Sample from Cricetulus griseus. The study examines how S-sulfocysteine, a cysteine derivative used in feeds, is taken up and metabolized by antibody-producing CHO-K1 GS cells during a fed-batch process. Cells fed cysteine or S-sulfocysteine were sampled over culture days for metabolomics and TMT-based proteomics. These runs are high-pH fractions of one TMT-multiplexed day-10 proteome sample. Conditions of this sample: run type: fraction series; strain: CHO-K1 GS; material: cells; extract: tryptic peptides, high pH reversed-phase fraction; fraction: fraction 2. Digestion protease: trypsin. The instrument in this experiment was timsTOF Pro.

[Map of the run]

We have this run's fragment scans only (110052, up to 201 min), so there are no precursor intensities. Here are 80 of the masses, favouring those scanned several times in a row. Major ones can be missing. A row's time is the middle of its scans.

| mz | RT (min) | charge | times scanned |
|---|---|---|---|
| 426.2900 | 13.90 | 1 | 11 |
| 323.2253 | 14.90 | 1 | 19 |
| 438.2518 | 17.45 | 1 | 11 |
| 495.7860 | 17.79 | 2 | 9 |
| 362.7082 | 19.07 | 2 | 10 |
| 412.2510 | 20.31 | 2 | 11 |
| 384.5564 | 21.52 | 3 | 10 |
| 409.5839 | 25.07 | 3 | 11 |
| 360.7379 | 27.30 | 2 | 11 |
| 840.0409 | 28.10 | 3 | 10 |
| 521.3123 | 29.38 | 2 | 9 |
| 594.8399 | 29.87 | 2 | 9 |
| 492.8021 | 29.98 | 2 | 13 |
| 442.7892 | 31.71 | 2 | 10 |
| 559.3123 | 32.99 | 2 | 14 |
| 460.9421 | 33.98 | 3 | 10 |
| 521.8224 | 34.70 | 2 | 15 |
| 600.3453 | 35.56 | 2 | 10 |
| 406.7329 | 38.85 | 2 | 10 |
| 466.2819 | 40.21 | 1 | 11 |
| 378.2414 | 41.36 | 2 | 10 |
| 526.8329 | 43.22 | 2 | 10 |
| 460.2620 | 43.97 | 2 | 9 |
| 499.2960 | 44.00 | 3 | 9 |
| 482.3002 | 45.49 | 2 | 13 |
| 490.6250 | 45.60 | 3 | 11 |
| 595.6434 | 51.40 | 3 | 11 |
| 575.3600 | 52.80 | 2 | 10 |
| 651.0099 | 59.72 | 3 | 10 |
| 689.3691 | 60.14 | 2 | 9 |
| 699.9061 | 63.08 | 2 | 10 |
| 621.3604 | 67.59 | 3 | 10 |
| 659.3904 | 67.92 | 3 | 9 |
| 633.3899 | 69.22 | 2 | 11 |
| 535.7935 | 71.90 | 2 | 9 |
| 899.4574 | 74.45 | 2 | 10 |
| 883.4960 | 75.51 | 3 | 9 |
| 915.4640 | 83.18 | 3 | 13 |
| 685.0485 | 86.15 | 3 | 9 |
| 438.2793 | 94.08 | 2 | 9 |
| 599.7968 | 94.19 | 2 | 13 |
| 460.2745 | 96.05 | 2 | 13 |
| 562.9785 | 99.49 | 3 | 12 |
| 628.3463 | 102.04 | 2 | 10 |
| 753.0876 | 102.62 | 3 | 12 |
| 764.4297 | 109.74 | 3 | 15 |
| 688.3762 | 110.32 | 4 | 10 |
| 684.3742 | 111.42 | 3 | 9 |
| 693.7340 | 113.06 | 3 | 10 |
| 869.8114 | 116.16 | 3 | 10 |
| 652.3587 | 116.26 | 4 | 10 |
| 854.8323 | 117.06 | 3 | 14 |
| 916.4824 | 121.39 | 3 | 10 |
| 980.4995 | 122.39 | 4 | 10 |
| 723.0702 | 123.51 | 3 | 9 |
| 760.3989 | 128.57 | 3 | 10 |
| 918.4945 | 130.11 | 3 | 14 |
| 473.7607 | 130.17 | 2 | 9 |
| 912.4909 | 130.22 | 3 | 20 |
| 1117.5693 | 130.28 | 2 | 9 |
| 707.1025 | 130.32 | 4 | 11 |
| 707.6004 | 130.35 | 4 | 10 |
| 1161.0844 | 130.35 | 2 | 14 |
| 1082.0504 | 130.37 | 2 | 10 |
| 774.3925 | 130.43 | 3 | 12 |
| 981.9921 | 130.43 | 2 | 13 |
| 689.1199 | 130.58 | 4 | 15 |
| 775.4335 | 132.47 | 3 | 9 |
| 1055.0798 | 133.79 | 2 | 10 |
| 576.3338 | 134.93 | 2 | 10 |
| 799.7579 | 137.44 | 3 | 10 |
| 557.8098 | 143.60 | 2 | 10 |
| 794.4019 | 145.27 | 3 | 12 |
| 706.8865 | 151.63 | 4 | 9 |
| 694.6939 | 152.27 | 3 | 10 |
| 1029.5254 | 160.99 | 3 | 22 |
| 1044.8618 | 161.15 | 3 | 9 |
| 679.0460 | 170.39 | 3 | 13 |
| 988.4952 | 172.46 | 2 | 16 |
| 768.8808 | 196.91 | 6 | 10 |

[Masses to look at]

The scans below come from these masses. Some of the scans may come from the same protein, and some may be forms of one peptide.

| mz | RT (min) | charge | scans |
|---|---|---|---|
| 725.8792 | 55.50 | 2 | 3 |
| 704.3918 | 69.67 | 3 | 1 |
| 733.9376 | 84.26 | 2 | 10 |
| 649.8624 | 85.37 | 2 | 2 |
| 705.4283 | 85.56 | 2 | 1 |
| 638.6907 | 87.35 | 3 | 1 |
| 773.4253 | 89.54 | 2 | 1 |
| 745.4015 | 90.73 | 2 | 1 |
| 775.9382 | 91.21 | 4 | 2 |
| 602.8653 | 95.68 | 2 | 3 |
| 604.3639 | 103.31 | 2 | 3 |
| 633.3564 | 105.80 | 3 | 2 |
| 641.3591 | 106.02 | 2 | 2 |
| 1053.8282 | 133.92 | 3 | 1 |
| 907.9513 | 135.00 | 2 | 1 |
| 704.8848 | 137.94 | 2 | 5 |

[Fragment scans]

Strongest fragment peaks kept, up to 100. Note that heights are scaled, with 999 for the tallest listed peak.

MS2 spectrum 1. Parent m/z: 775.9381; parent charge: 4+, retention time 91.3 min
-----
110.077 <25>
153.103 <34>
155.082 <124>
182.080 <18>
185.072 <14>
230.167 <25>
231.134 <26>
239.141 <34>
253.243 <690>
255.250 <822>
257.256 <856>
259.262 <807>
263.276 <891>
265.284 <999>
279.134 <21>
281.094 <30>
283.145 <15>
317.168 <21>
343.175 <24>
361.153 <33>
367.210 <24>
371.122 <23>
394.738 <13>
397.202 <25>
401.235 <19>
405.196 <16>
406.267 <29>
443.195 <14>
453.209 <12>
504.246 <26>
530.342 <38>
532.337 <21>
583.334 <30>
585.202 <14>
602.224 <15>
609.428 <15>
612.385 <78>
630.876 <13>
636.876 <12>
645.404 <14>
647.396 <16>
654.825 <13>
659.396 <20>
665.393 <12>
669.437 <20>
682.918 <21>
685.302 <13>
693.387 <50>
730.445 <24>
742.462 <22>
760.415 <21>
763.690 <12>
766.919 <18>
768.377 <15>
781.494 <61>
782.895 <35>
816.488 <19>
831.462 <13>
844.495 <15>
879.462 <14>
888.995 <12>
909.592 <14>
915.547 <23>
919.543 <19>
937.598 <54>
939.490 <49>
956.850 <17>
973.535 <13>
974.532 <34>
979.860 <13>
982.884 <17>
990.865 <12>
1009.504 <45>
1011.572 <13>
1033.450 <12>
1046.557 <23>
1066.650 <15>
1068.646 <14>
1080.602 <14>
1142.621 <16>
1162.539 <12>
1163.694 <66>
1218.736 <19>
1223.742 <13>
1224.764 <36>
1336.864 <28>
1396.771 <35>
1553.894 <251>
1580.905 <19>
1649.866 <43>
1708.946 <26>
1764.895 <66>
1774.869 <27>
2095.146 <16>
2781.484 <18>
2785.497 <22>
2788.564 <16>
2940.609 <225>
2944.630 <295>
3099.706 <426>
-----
What each peak is: {"a1": 406.267, "y5^2": 612.385, "b6^2": 630.876, "a3": 909.592, "b3": 937.598, "b11^2": 939.490, "b5": 1163.694, "y5": 1223.742, "y6": 1336.864, "y8": 1580.905, "b9": 1649.866, "b10": 1764.895}
Possible sequences:
1) [+304.2071]-EAK[+304.2071]PEPMEEDLPENK[+304.2071]K[+304.2071] | 90%

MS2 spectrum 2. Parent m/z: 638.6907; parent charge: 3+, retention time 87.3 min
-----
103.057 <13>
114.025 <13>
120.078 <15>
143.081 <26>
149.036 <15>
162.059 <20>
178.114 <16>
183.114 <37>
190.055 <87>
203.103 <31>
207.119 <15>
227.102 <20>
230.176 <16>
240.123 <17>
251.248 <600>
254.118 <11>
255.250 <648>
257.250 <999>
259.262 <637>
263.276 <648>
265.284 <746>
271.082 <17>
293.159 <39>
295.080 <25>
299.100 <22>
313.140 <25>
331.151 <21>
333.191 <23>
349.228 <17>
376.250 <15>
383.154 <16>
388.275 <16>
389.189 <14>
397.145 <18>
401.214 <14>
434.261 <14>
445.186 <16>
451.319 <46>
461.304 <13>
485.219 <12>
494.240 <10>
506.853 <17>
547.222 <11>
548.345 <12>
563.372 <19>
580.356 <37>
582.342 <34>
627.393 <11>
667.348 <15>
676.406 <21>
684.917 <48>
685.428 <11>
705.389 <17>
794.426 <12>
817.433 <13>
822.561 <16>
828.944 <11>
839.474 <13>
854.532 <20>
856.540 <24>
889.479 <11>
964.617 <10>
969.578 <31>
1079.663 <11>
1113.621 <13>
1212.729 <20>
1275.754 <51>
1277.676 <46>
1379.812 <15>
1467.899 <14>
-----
What each peak is: {"a1": 162.059, "b1": 190.055, "b3-CH4SO": 383.154, "y1": 451.319, "y4^2": 563.372, "y2": 580.356, "y6-NH3^2": 676.406, "y6^2": 684.917, "y7": 1467.899}
Possible sequences:
1) [+42.0106]-M[+15.9949]EQVNELK[+304.2071]EK[+304.2071] | 90%

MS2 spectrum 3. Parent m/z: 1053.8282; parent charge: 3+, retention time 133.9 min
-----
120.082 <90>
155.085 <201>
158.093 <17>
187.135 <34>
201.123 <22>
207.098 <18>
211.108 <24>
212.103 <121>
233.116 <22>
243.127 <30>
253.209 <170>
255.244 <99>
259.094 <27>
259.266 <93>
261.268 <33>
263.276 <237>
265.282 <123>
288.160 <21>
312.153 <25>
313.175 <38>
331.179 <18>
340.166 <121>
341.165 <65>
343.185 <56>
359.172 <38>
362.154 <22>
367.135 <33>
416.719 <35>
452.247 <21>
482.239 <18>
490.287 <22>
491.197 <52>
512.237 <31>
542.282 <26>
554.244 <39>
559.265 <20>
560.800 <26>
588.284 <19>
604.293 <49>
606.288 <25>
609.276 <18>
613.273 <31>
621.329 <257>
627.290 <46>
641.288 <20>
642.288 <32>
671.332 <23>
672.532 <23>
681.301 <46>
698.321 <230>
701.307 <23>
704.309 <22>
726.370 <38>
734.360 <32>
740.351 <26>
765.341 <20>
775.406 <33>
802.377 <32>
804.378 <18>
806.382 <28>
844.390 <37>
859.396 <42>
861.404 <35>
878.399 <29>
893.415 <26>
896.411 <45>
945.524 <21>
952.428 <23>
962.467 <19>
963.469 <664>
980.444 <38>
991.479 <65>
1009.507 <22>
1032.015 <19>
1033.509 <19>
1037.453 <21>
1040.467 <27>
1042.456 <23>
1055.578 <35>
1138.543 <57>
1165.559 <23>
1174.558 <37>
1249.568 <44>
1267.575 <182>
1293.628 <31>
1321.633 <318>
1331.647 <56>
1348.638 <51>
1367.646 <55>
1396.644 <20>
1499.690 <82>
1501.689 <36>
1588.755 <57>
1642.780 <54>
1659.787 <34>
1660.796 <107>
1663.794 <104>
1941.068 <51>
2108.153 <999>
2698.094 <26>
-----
What each peak is: {"F immonium": 120.082, "internal PGG": 212.103, "y2": 233.116, "internal PGGF": 359.172, "y3": 362.154, "b3": 490.287, "y4": 491.197, "y5": 604.293, "b4": 621.329, "b6": 775.406, "y7": 802.377, "y8": 859.396, "b8": 963.469, "b11": 1174.558, "a12": 1293.628, "b12": 1321.633, "y16": 1499.690, "b17-H2O": 1642.780, "b17": 1660.796}
Possible sequences:
1) [+304.2071]-AGGMPGGMPGGFPGGGAPPSGGASSGPTIEEVD | 90%

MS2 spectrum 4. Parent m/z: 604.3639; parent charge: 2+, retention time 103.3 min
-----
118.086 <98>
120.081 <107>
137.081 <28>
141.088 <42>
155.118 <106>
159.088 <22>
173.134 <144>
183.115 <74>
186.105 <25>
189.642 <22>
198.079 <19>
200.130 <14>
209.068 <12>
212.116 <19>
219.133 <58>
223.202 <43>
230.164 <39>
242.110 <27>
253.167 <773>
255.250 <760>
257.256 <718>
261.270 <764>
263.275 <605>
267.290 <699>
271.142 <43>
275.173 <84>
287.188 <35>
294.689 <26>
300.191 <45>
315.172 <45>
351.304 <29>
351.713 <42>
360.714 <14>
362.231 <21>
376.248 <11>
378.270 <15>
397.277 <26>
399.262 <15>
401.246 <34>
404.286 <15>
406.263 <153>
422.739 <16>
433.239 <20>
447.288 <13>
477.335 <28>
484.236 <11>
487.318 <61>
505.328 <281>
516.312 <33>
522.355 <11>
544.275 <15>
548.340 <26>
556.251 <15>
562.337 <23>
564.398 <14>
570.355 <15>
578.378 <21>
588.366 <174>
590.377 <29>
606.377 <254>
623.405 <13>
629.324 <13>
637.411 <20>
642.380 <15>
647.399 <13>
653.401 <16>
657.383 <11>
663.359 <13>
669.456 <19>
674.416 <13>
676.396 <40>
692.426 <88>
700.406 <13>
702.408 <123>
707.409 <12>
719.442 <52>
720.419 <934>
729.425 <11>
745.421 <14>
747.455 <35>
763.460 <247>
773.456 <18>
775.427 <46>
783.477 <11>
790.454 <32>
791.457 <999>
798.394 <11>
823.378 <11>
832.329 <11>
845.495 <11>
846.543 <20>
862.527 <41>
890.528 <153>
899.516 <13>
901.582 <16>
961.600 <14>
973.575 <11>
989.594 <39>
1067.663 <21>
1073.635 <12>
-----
What each peak is: {"y1": 118.086, "y2": 219.133, "y3-H2O": 300.191, "a1": 378.270, "y4-H2O": 399.262, "b1": 406.263, "a2": 477.335, "b2-H2O": 487.318, "b2": 505.328, "a3": 578.378, "b3-H2O": 588.366, "b3": 606.377, "a4": 692.426, "b4-H2O": 702.408, "b4": 720.419, "a5": 763.460, "b5": 791.457, "a6": 862.527, "b6": 890.528, "a7": 961.600, "b7": 989.594}
Possible sequences:
1) [+304.2071]-TVTNAVVTV | 99%

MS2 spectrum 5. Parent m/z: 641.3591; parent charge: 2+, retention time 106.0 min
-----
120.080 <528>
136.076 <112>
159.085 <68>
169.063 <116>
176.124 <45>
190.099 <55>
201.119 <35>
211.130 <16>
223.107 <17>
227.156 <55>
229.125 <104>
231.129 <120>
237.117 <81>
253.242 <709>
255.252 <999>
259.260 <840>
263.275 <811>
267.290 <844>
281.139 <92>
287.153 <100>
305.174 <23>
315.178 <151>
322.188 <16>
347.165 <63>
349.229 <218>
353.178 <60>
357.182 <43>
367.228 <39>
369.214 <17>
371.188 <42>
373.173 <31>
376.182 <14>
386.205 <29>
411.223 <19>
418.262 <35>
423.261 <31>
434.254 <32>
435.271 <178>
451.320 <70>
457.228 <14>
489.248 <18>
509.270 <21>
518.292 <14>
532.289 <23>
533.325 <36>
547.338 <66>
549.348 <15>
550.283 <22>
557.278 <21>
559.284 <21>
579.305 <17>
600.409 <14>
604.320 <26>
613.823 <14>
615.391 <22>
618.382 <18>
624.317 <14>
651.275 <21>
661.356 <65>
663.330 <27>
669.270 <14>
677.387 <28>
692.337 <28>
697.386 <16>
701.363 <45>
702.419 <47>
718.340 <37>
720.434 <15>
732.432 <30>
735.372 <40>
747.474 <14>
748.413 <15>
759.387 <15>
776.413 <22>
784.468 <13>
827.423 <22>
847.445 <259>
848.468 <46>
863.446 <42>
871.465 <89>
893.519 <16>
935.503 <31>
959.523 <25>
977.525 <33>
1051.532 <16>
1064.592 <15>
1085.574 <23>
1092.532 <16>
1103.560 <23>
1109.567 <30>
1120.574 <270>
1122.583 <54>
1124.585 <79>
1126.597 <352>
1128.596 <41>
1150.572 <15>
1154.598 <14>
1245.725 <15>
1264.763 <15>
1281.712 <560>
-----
What each peak is: nothing assigned
Possible sequences: no peptide assigned

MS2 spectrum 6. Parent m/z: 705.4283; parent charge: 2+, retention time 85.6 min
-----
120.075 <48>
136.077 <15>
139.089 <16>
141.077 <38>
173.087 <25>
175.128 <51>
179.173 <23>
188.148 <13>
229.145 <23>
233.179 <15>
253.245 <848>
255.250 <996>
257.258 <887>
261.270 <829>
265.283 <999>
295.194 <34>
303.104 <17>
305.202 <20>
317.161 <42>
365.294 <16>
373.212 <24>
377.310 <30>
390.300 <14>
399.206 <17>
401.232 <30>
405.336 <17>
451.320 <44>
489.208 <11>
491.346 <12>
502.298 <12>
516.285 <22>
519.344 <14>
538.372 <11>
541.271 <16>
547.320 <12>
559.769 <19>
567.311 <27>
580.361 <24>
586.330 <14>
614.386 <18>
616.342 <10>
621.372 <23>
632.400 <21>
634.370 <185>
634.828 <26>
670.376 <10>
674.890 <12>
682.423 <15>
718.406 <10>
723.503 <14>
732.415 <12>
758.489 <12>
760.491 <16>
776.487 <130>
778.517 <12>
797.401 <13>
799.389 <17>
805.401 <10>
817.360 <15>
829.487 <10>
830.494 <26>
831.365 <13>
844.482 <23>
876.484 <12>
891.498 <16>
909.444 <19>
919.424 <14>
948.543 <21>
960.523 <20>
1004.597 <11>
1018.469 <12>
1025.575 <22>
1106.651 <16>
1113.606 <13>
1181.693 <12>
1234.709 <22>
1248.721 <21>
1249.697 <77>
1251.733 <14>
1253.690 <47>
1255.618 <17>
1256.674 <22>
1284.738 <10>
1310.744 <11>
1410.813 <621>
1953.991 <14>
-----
What each peak is: {"y1": 451.320, "a2": 491.346, "b2": 519.344, "y2": 580.361, "b3": 634.370, "y4": 776.487, "b5": 830.494, "y5": 891.498, "y6": 1004.597}
Possible sequences:
1) [+304.2071]-TLDPVEK[+304.2071] | 50%

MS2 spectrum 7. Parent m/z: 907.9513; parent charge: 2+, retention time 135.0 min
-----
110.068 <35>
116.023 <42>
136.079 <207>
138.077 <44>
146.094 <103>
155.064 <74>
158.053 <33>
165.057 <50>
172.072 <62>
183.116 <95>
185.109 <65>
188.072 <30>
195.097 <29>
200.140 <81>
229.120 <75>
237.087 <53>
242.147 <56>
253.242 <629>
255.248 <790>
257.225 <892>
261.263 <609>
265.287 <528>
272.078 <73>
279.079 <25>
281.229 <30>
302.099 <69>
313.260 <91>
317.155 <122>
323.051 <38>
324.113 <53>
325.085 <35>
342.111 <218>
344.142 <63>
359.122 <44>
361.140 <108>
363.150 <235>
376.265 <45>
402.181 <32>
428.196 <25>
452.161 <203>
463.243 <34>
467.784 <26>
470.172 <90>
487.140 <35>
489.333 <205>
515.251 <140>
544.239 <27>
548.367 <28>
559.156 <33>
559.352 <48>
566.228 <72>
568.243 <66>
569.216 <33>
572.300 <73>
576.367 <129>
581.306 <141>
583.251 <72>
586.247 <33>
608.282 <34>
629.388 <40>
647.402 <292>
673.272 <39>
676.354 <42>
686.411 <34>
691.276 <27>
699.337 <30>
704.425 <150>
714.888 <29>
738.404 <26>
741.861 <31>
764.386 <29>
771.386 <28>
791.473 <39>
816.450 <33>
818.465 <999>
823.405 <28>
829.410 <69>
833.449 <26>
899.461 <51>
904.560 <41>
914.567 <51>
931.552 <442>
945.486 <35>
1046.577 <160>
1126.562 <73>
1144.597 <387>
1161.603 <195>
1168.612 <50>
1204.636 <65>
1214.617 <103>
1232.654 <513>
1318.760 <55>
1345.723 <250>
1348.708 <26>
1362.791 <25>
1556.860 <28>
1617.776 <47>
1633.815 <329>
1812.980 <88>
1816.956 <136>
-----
What each peak is: {"internal DDA": 302.099, "y2": 342.111, "internal IDD": 344.142, "internal LQC[+57.0215]": 402.181, "y3-H2O": 452.161, "y3": 470.172, "b2": 489.333, "a3": 548.367, "y4-NH3": 566.228, "b3": 576.367, "y4": 583.251, "b4-H2O": 629.388, "b4": 647.402, "b5-H2O": 686.411, "b5": 704.425, "b6": 818.465, "b7": 931.552, "b8": 1046.577, "b9": 1161.603, "b11": 1345.723, "b13": 1633.815}
Possible sequences:
1) [+304.2071]-ALSAGNIDDALQC[+57.0215]Y | 99%

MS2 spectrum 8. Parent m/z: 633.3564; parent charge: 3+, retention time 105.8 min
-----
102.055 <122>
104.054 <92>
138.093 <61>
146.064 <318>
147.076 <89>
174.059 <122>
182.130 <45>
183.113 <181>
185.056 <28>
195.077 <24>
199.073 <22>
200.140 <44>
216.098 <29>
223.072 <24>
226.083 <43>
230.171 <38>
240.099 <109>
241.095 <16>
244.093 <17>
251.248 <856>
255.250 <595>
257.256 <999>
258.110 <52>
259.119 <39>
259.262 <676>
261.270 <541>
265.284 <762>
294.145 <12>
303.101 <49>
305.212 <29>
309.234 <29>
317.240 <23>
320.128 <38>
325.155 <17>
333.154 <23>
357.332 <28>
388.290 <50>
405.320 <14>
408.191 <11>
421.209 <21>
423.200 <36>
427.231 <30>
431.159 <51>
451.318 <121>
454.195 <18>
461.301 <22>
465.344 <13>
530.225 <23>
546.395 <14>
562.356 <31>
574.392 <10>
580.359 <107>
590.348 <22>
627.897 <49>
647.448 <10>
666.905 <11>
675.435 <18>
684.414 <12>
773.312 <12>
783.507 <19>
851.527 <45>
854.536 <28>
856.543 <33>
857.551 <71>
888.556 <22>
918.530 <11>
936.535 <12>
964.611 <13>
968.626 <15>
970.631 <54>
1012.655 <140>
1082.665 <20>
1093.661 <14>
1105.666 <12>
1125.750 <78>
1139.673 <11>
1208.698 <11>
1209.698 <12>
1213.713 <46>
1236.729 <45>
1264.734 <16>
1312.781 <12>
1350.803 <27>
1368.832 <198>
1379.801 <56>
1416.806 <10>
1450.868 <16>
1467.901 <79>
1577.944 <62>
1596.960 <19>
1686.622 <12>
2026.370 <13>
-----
Relative to scan 2, the neutral mass is about 16.00 Da lighter. Shared peaks include that scan's y1, y2 and y7.
What each peak is: {"E immonium": 102.055, "M immonium": 104.054, "a1": 146.064, "b1": 174.059, "b2": 303.101, "intact tag": 305.212, "b3": 431.159, "y1": 451.318, "b4": 530.225, "y2-H2O": 562.356, "y2": 580.359, "y5^2": 627.897, "b6": 773.312, "y3": 1012.655, "y4": 1125.750, "y6-H2O": 1350.803, "y6": 1368.832, "y7-NH3": 1450.868, "y7": 1467.901, "y8-H2O": 1577.944}
Possible sequences:
1) [+42.0106]-MEQVNELK[+304.2071]EK[+304.2071] | 99%

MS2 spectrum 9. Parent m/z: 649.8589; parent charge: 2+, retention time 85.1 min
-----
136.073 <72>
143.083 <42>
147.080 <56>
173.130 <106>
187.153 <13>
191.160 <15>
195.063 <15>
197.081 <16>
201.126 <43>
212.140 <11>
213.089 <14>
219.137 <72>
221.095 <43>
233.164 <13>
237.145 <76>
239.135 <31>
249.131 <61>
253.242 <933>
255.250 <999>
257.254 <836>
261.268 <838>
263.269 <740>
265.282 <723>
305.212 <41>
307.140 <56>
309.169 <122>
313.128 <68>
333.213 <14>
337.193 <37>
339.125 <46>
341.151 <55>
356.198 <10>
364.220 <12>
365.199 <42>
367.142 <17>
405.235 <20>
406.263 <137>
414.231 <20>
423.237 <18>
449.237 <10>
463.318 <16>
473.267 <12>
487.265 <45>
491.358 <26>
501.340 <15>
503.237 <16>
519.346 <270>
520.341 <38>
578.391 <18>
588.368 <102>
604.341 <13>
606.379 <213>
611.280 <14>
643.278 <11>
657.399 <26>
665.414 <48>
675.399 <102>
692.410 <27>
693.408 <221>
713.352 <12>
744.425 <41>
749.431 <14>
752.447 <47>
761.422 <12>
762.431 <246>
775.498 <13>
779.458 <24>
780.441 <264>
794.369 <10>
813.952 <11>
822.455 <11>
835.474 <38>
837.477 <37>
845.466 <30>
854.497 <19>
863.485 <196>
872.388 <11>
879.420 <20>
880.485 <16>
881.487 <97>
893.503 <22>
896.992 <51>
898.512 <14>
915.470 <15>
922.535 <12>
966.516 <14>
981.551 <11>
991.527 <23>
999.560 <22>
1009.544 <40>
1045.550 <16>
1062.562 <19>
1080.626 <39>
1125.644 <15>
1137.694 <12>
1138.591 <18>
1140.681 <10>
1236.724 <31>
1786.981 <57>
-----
What each peak is: {"y2-H2O": 201.126, "y2": 219.137, "intact tag": 305.212, "b1": 406.263, "a2": 491.358, "b2-H2O": 501.340, "b2": 519.346, "a3": 578.391, "b3-H2O": 588.368, "b3": 606.379, "a4": 665.414, "b4-H2O": 675.399, "b4": 693.408, "a5": 752.447, "b5-H2O": 762.431, "b5": 780.441, "b6-H2O": 863.485, "b6": 881.487, "a7": 981.551, "b7-H2O": 991.527, "b7": 1009.544, "b8-H2O": 1062.562}
Possible sequences:
1) [+304.2071]-TLSSSTQASL | 50%
2) [+304.2071]-TLSSSTQASI | 50%
Mass alone cannot separate the I and L versions.

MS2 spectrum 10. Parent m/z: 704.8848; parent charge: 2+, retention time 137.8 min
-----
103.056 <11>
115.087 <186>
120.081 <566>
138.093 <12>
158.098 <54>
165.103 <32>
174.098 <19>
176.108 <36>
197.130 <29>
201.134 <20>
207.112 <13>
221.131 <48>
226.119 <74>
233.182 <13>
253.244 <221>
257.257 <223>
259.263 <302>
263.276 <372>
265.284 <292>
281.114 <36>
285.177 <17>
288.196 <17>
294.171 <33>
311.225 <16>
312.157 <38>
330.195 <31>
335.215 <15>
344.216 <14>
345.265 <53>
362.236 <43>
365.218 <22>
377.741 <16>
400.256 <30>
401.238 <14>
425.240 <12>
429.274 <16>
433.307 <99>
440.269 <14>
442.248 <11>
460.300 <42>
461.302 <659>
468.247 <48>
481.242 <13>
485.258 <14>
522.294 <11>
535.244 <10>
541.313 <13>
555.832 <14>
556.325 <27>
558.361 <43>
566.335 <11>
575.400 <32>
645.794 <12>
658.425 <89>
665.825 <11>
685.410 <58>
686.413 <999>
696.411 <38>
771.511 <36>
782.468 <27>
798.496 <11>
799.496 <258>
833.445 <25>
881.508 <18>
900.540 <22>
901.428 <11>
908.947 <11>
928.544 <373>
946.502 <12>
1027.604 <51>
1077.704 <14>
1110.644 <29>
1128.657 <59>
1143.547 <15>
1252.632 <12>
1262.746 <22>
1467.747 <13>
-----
What each peak is: {"F immonium": 120.081, "internal VP": 197.130, "internal PQ": 226.119, "y2": 281.114, "b1": 362.236, "a2": 433.307, "b2": 461.302, "internal PQIE": 468.247, "b3": 558.361, "b4": 686.413, "b5-NH3": 782.468, "b5": 799.496, "a6": 900.540, "b6": 928.544, "b7": 1027.604, "b8-H2O": 1110.644, "b8": 1128.657}
Possible sequences:
1) [+304.2071]-GVPQIEVTFD | 99%

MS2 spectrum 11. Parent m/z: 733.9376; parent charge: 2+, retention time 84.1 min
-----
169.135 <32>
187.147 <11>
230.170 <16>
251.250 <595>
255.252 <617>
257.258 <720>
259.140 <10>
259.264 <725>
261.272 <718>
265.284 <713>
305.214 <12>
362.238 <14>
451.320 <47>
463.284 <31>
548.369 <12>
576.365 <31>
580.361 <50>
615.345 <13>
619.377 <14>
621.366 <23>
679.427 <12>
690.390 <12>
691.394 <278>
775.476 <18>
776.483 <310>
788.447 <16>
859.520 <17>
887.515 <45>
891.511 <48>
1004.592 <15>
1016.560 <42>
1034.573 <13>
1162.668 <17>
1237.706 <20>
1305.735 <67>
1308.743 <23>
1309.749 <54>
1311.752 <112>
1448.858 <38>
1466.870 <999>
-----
What each peak is: {"intact tag": 305.214, "b1": 362.238, "y1": 451.320, "b2": 463.284, "a3": 548.369, "b3": 576.365, "y2": 580.361, "y3": 679.427, "b4": 691.394, "y4": 776.483, "b5": 788.447, "a6": 859.520, "b6": 887.515, "y5": 891.511, "y6": 1004.592, "b7": 1016.560, "precursor": 1466.870}
Possible sequences:
1) [+304.2071]-GTLDPVEK[+304.2071] | 90%

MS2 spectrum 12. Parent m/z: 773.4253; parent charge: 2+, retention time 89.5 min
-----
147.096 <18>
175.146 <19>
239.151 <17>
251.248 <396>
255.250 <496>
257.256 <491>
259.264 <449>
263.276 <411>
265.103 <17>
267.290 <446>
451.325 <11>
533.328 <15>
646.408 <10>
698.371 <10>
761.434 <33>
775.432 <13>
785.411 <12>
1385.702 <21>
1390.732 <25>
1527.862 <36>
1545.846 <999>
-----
What each peak is: {"y1": 451.325, "b2": 533.328, "b3": 646.408, "y3": 698.371, "b4": 761.434, "y4": 785.411, "precursor": 1545.846}
Possible sequences:
1) [+304.2071]-LDLDSSC[+57.0215]K[+304.2071] | 80%

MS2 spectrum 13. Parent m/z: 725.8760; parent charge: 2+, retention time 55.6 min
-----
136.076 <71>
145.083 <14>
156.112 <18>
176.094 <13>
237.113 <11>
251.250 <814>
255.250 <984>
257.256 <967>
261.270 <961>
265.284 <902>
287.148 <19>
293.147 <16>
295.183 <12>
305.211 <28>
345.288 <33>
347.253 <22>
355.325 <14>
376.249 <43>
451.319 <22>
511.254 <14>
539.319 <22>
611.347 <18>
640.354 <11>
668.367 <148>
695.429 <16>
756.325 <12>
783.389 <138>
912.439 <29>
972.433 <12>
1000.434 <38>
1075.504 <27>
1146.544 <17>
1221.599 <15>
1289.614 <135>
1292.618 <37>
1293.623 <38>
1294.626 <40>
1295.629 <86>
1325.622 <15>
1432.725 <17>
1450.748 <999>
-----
What each peak is: {"Y immonium": 136.076, "intact tag": 305.211, "b1": 376.249, "y1": 451.319, "b2": 539.319, "y2": 611.347, "a3": 640.354, "b3": 668.367, "b4": 783.389, "y5": 912.439, "a6": 972.433, "b6": 1000.434, "y6": 1075.504, "precursor": 1450.748}
Possible sequences:
1) [+304.2071]-AYEDGC[+57.0215]K[+304.2071] | 90%

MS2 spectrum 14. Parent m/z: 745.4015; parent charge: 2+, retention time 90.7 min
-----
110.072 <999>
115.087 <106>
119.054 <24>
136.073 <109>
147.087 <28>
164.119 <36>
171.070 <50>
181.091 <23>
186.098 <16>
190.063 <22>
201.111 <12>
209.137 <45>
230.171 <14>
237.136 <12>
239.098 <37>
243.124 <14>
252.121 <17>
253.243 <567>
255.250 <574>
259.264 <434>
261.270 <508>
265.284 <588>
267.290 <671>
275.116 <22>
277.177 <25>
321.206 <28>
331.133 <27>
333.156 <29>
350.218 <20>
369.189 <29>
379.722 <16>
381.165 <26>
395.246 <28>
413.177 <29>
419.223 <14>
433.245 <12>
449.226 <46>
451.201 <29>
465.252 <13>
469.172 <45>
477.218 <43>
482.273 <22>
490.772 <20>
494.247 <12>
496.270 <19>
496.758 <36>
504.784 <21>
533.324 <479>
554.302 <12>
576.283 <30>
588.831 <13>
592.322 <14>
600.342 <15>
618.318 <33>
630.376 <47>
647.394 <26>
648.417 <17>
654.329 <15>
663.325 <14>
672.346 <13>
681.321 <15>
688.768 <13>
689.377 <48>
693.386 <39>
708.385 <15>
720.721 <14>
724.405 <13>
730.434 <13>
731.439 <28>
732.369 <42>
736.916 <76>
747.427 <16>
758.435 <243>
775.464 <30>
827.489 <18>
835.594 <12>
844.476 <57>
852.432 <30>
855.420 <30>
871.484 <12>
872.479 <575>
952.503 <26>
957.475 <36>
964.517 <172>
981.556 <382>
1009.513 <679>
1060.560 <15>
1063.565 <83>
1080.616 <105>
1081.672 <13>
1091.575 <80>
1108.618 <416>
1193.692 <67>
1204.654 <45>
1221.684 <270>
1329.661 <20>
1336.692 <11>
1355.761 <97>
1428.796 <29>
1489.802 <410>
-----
What each peak is: {"H immonium": 110.072, "Y immonium": 136.073, "internal HVL": 350.218, "internal PQNH": 477.218, "b6-H2O^2": 496.270, "b6-NH3^2": 496.758, "b2": 533.324, "internal PQNHV": 576.283, "y5": 618.318, "b3": 630.376, "y6": 732.369, "b4": 758.435, "b5": 872.479, "y8": 957.475, "a7": 1080.616, "b7-NH3": 1091.575, "b7": 1108.618, "a8": 1193.692, "b8-NH3": 1204.654, "b8": 1221.684, "precursor": 1489.802}
Possible sequences:
1) [+304.2071]-LDPQNHVLYS | 98%

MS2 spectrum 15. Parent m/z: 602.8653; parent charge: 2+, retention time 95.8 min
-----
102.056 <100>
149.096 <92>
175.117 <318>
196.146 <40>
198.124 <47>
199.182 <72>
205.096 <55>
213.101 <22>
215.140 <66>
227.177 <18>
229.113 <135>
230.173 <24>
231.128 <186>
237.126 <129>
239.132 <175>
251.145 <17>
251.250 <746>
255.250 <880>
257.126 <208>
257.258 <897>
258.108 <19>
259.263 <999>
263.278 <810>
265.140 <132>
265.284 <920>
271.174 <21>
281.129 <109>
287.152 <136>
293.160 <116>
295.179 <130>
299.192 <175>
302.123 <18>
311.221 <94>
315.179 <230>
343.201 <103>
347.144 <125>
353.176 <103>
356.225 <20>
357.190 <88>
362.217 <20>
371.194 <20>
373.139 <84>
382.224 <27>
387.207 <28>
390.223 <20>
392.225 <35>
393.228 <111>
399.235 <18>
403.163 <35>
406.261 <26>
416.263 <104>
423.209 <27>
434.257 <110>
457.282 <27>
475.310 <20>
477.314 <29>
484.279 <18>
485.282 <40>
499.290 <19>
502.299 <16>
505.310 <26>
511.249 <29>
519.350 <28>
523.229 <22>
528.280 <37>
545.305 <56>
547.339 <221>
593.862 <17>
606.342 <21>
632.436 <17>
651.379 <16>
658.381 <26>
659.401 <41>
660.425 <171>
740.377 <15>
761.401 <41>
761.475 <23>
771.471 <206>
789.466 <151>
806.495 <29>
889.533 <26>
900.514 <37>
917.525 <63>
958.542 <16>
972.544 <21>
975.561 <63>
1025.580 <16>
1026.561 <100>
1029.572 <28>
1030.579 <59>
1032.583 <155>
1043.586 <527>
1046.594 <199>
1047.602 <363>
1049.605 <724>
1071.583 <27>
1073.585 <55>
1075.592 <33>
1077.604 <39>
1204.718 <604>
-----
What each peak is: {"E immonium": 102.056, "y1": 175.117, "y2-NH3": 271.174, "y3-NH3": 399.235, "a1": 406.261, "y3": 416.263, "b1": 434.257, "a2": 519.350, "y4-NH3": 528.280, "y4": 545.305, "b2": 547.339, "precursor-H2O^2": 593.862, "a3": 632.436, "y5": 658.381, "b3": 660.425, "a4": 761.475, "y6": 771.471, "b4": 789.466, "a5": 889.533, "b5": 917.525, "precursor": 1204.718}
Possible sequences:
1) [+304.2071]-ELIEQLR | 90%

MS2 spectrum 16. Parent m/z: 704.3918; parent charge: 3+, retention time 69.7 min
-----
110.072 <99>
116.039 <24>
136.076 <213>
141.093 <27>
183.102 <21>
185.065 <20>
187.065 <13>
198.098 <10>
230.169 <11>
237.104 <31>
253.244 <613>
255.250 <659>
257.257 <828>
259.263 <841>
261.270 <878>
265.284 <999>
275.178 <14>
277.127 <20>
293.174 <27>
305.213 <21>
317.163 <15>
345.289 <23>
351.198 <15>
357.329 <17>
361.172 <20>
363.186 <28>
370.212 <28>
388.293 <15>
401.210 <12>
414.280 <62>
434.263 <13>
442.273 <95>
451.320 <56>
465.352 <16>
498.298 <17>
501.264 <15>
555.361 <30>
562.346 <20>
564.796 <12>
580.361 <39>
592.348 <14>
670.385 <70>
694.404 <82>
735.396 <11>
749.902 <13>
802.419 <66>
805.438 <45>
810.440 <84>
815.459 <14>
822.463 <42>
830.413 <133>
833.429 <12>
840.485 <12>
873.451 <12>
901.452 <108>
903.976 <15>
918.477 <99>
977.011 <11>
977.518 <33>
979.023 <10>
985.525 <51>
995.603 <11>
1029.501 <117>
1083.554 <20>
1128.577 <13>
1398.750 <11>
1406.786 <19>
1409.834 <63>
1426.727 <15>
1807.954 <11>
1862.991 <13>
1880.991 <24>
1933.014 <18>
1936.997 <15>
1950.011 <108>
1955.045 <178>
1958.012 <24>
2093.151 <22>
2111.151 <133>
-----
What each peak is: {"Y immonium": 136.076, "intact tag": 305.213, "b1": 434.263, "y1": 451.320, "b3^2": 498.298, "y6": 985.525, "b3": 995.603, "a7": 1398.750, "b7": 1426.727, "precursor": 2111.151}
Possible sequences:
1) [+304.2071]-EK[+304.2071]EMGNEAYK[+304.2071] | 90%
Probable co-eluting peptide: [+304.2071]-HIDC[+57.0215]AQVYQNEK[+304.2071] (3+), giving b2 555.361, y2 580.361, b3 670.385, y3 694.404, y4 822.463, b4 830.413, b5 901.452, b7 1128.577

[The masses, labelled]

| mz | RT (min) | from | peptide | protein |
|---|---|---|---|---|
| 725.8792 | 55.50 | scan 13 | [+304.2071]-AYEDGC[+57.0215]K[+304.2071] | STIP1 |
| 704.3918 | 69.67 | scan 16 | [+304.2071]-EK[+304.2071]EMGNEAYK[+304.2071] | STIP1 |
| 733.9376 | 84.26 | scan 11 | [+304.2071]-GTLDPVEK[+304.2071] | HSPA8 |
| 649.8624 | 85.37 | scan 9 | [+304.2071]-TLSSSTQASL (I or L uncertain) | HSPA8 |
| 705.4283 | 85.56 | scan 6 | [+304.2071]-TLDPVEK[+304.2071] (uncertain) | HSPA8, if the peptide is right |
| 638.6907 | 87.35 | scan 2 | [+42.0106]-M[+15.9949]EQVNELK[+304.2071]EK[+304.2071] | STIP1 |
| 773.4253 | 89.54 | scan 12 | [+304.2071]-LDLDSSC[+57.0215]K[+304.2071] (uncertain) | a variant or close relative of STIP1, if the peptide is right |
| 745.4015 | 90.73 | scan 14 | [+304.2071]-LDPQNHVLYS | STIP1 |
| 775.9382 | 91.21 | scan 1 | [+304.2071]-EAK[+304.2071]PEPMEEDLPENK[+304.2071]K[+304.2071] | STIP1 |
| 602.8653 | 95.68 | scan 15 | [+304.2071]-ELIEQLR | STIP1 |
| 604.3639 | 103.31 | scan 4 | [+304.2071]-TVTNAVVTV | HSPA8 |
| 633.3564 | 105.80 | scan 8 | [+42.0106]-MEQVNELK[+304.2071]EK[+304.2071] | STIP1 |
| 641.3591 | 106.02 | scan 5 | unlabelled | - |
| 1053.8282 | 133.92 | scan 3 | [+304.2071]-AGGMPGGMPGGFPGGGAPPSGGASSGPTIEEVD | HSPA8 |
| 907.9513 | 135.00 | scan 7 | [+304.2071]-ALSAGNIDDALQC[+57.0215]Y | STIP1 |
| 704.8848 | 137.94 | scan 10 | [+304.2071]-GVPQIEVTFD | HSPA8 (or a close relative) |

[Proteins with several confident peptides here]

- Scans 1, 2, 7, 8, 13, 14, 15 and 16: 7 peptides of Stress-induced-phosphoprotein 1 (STIP1, O54981). These scans cover residues 1-10, 14-27, 33-42, 57-63, 154-160, 208-223 and 228-237 of its 543 residues. Scan 12 may belong here too.
- Scans 3, 4, 9, 10 and 11: 5 peptides of Heat shock cognate 71 kDa protein (HSPA8, P19378). These scans cover residues 138-146, 273-282, 312-319, 470-479 and 614-646 of its 646 residues. 1 of the peptides could also come from a close relative. Scan 6 may belong here too.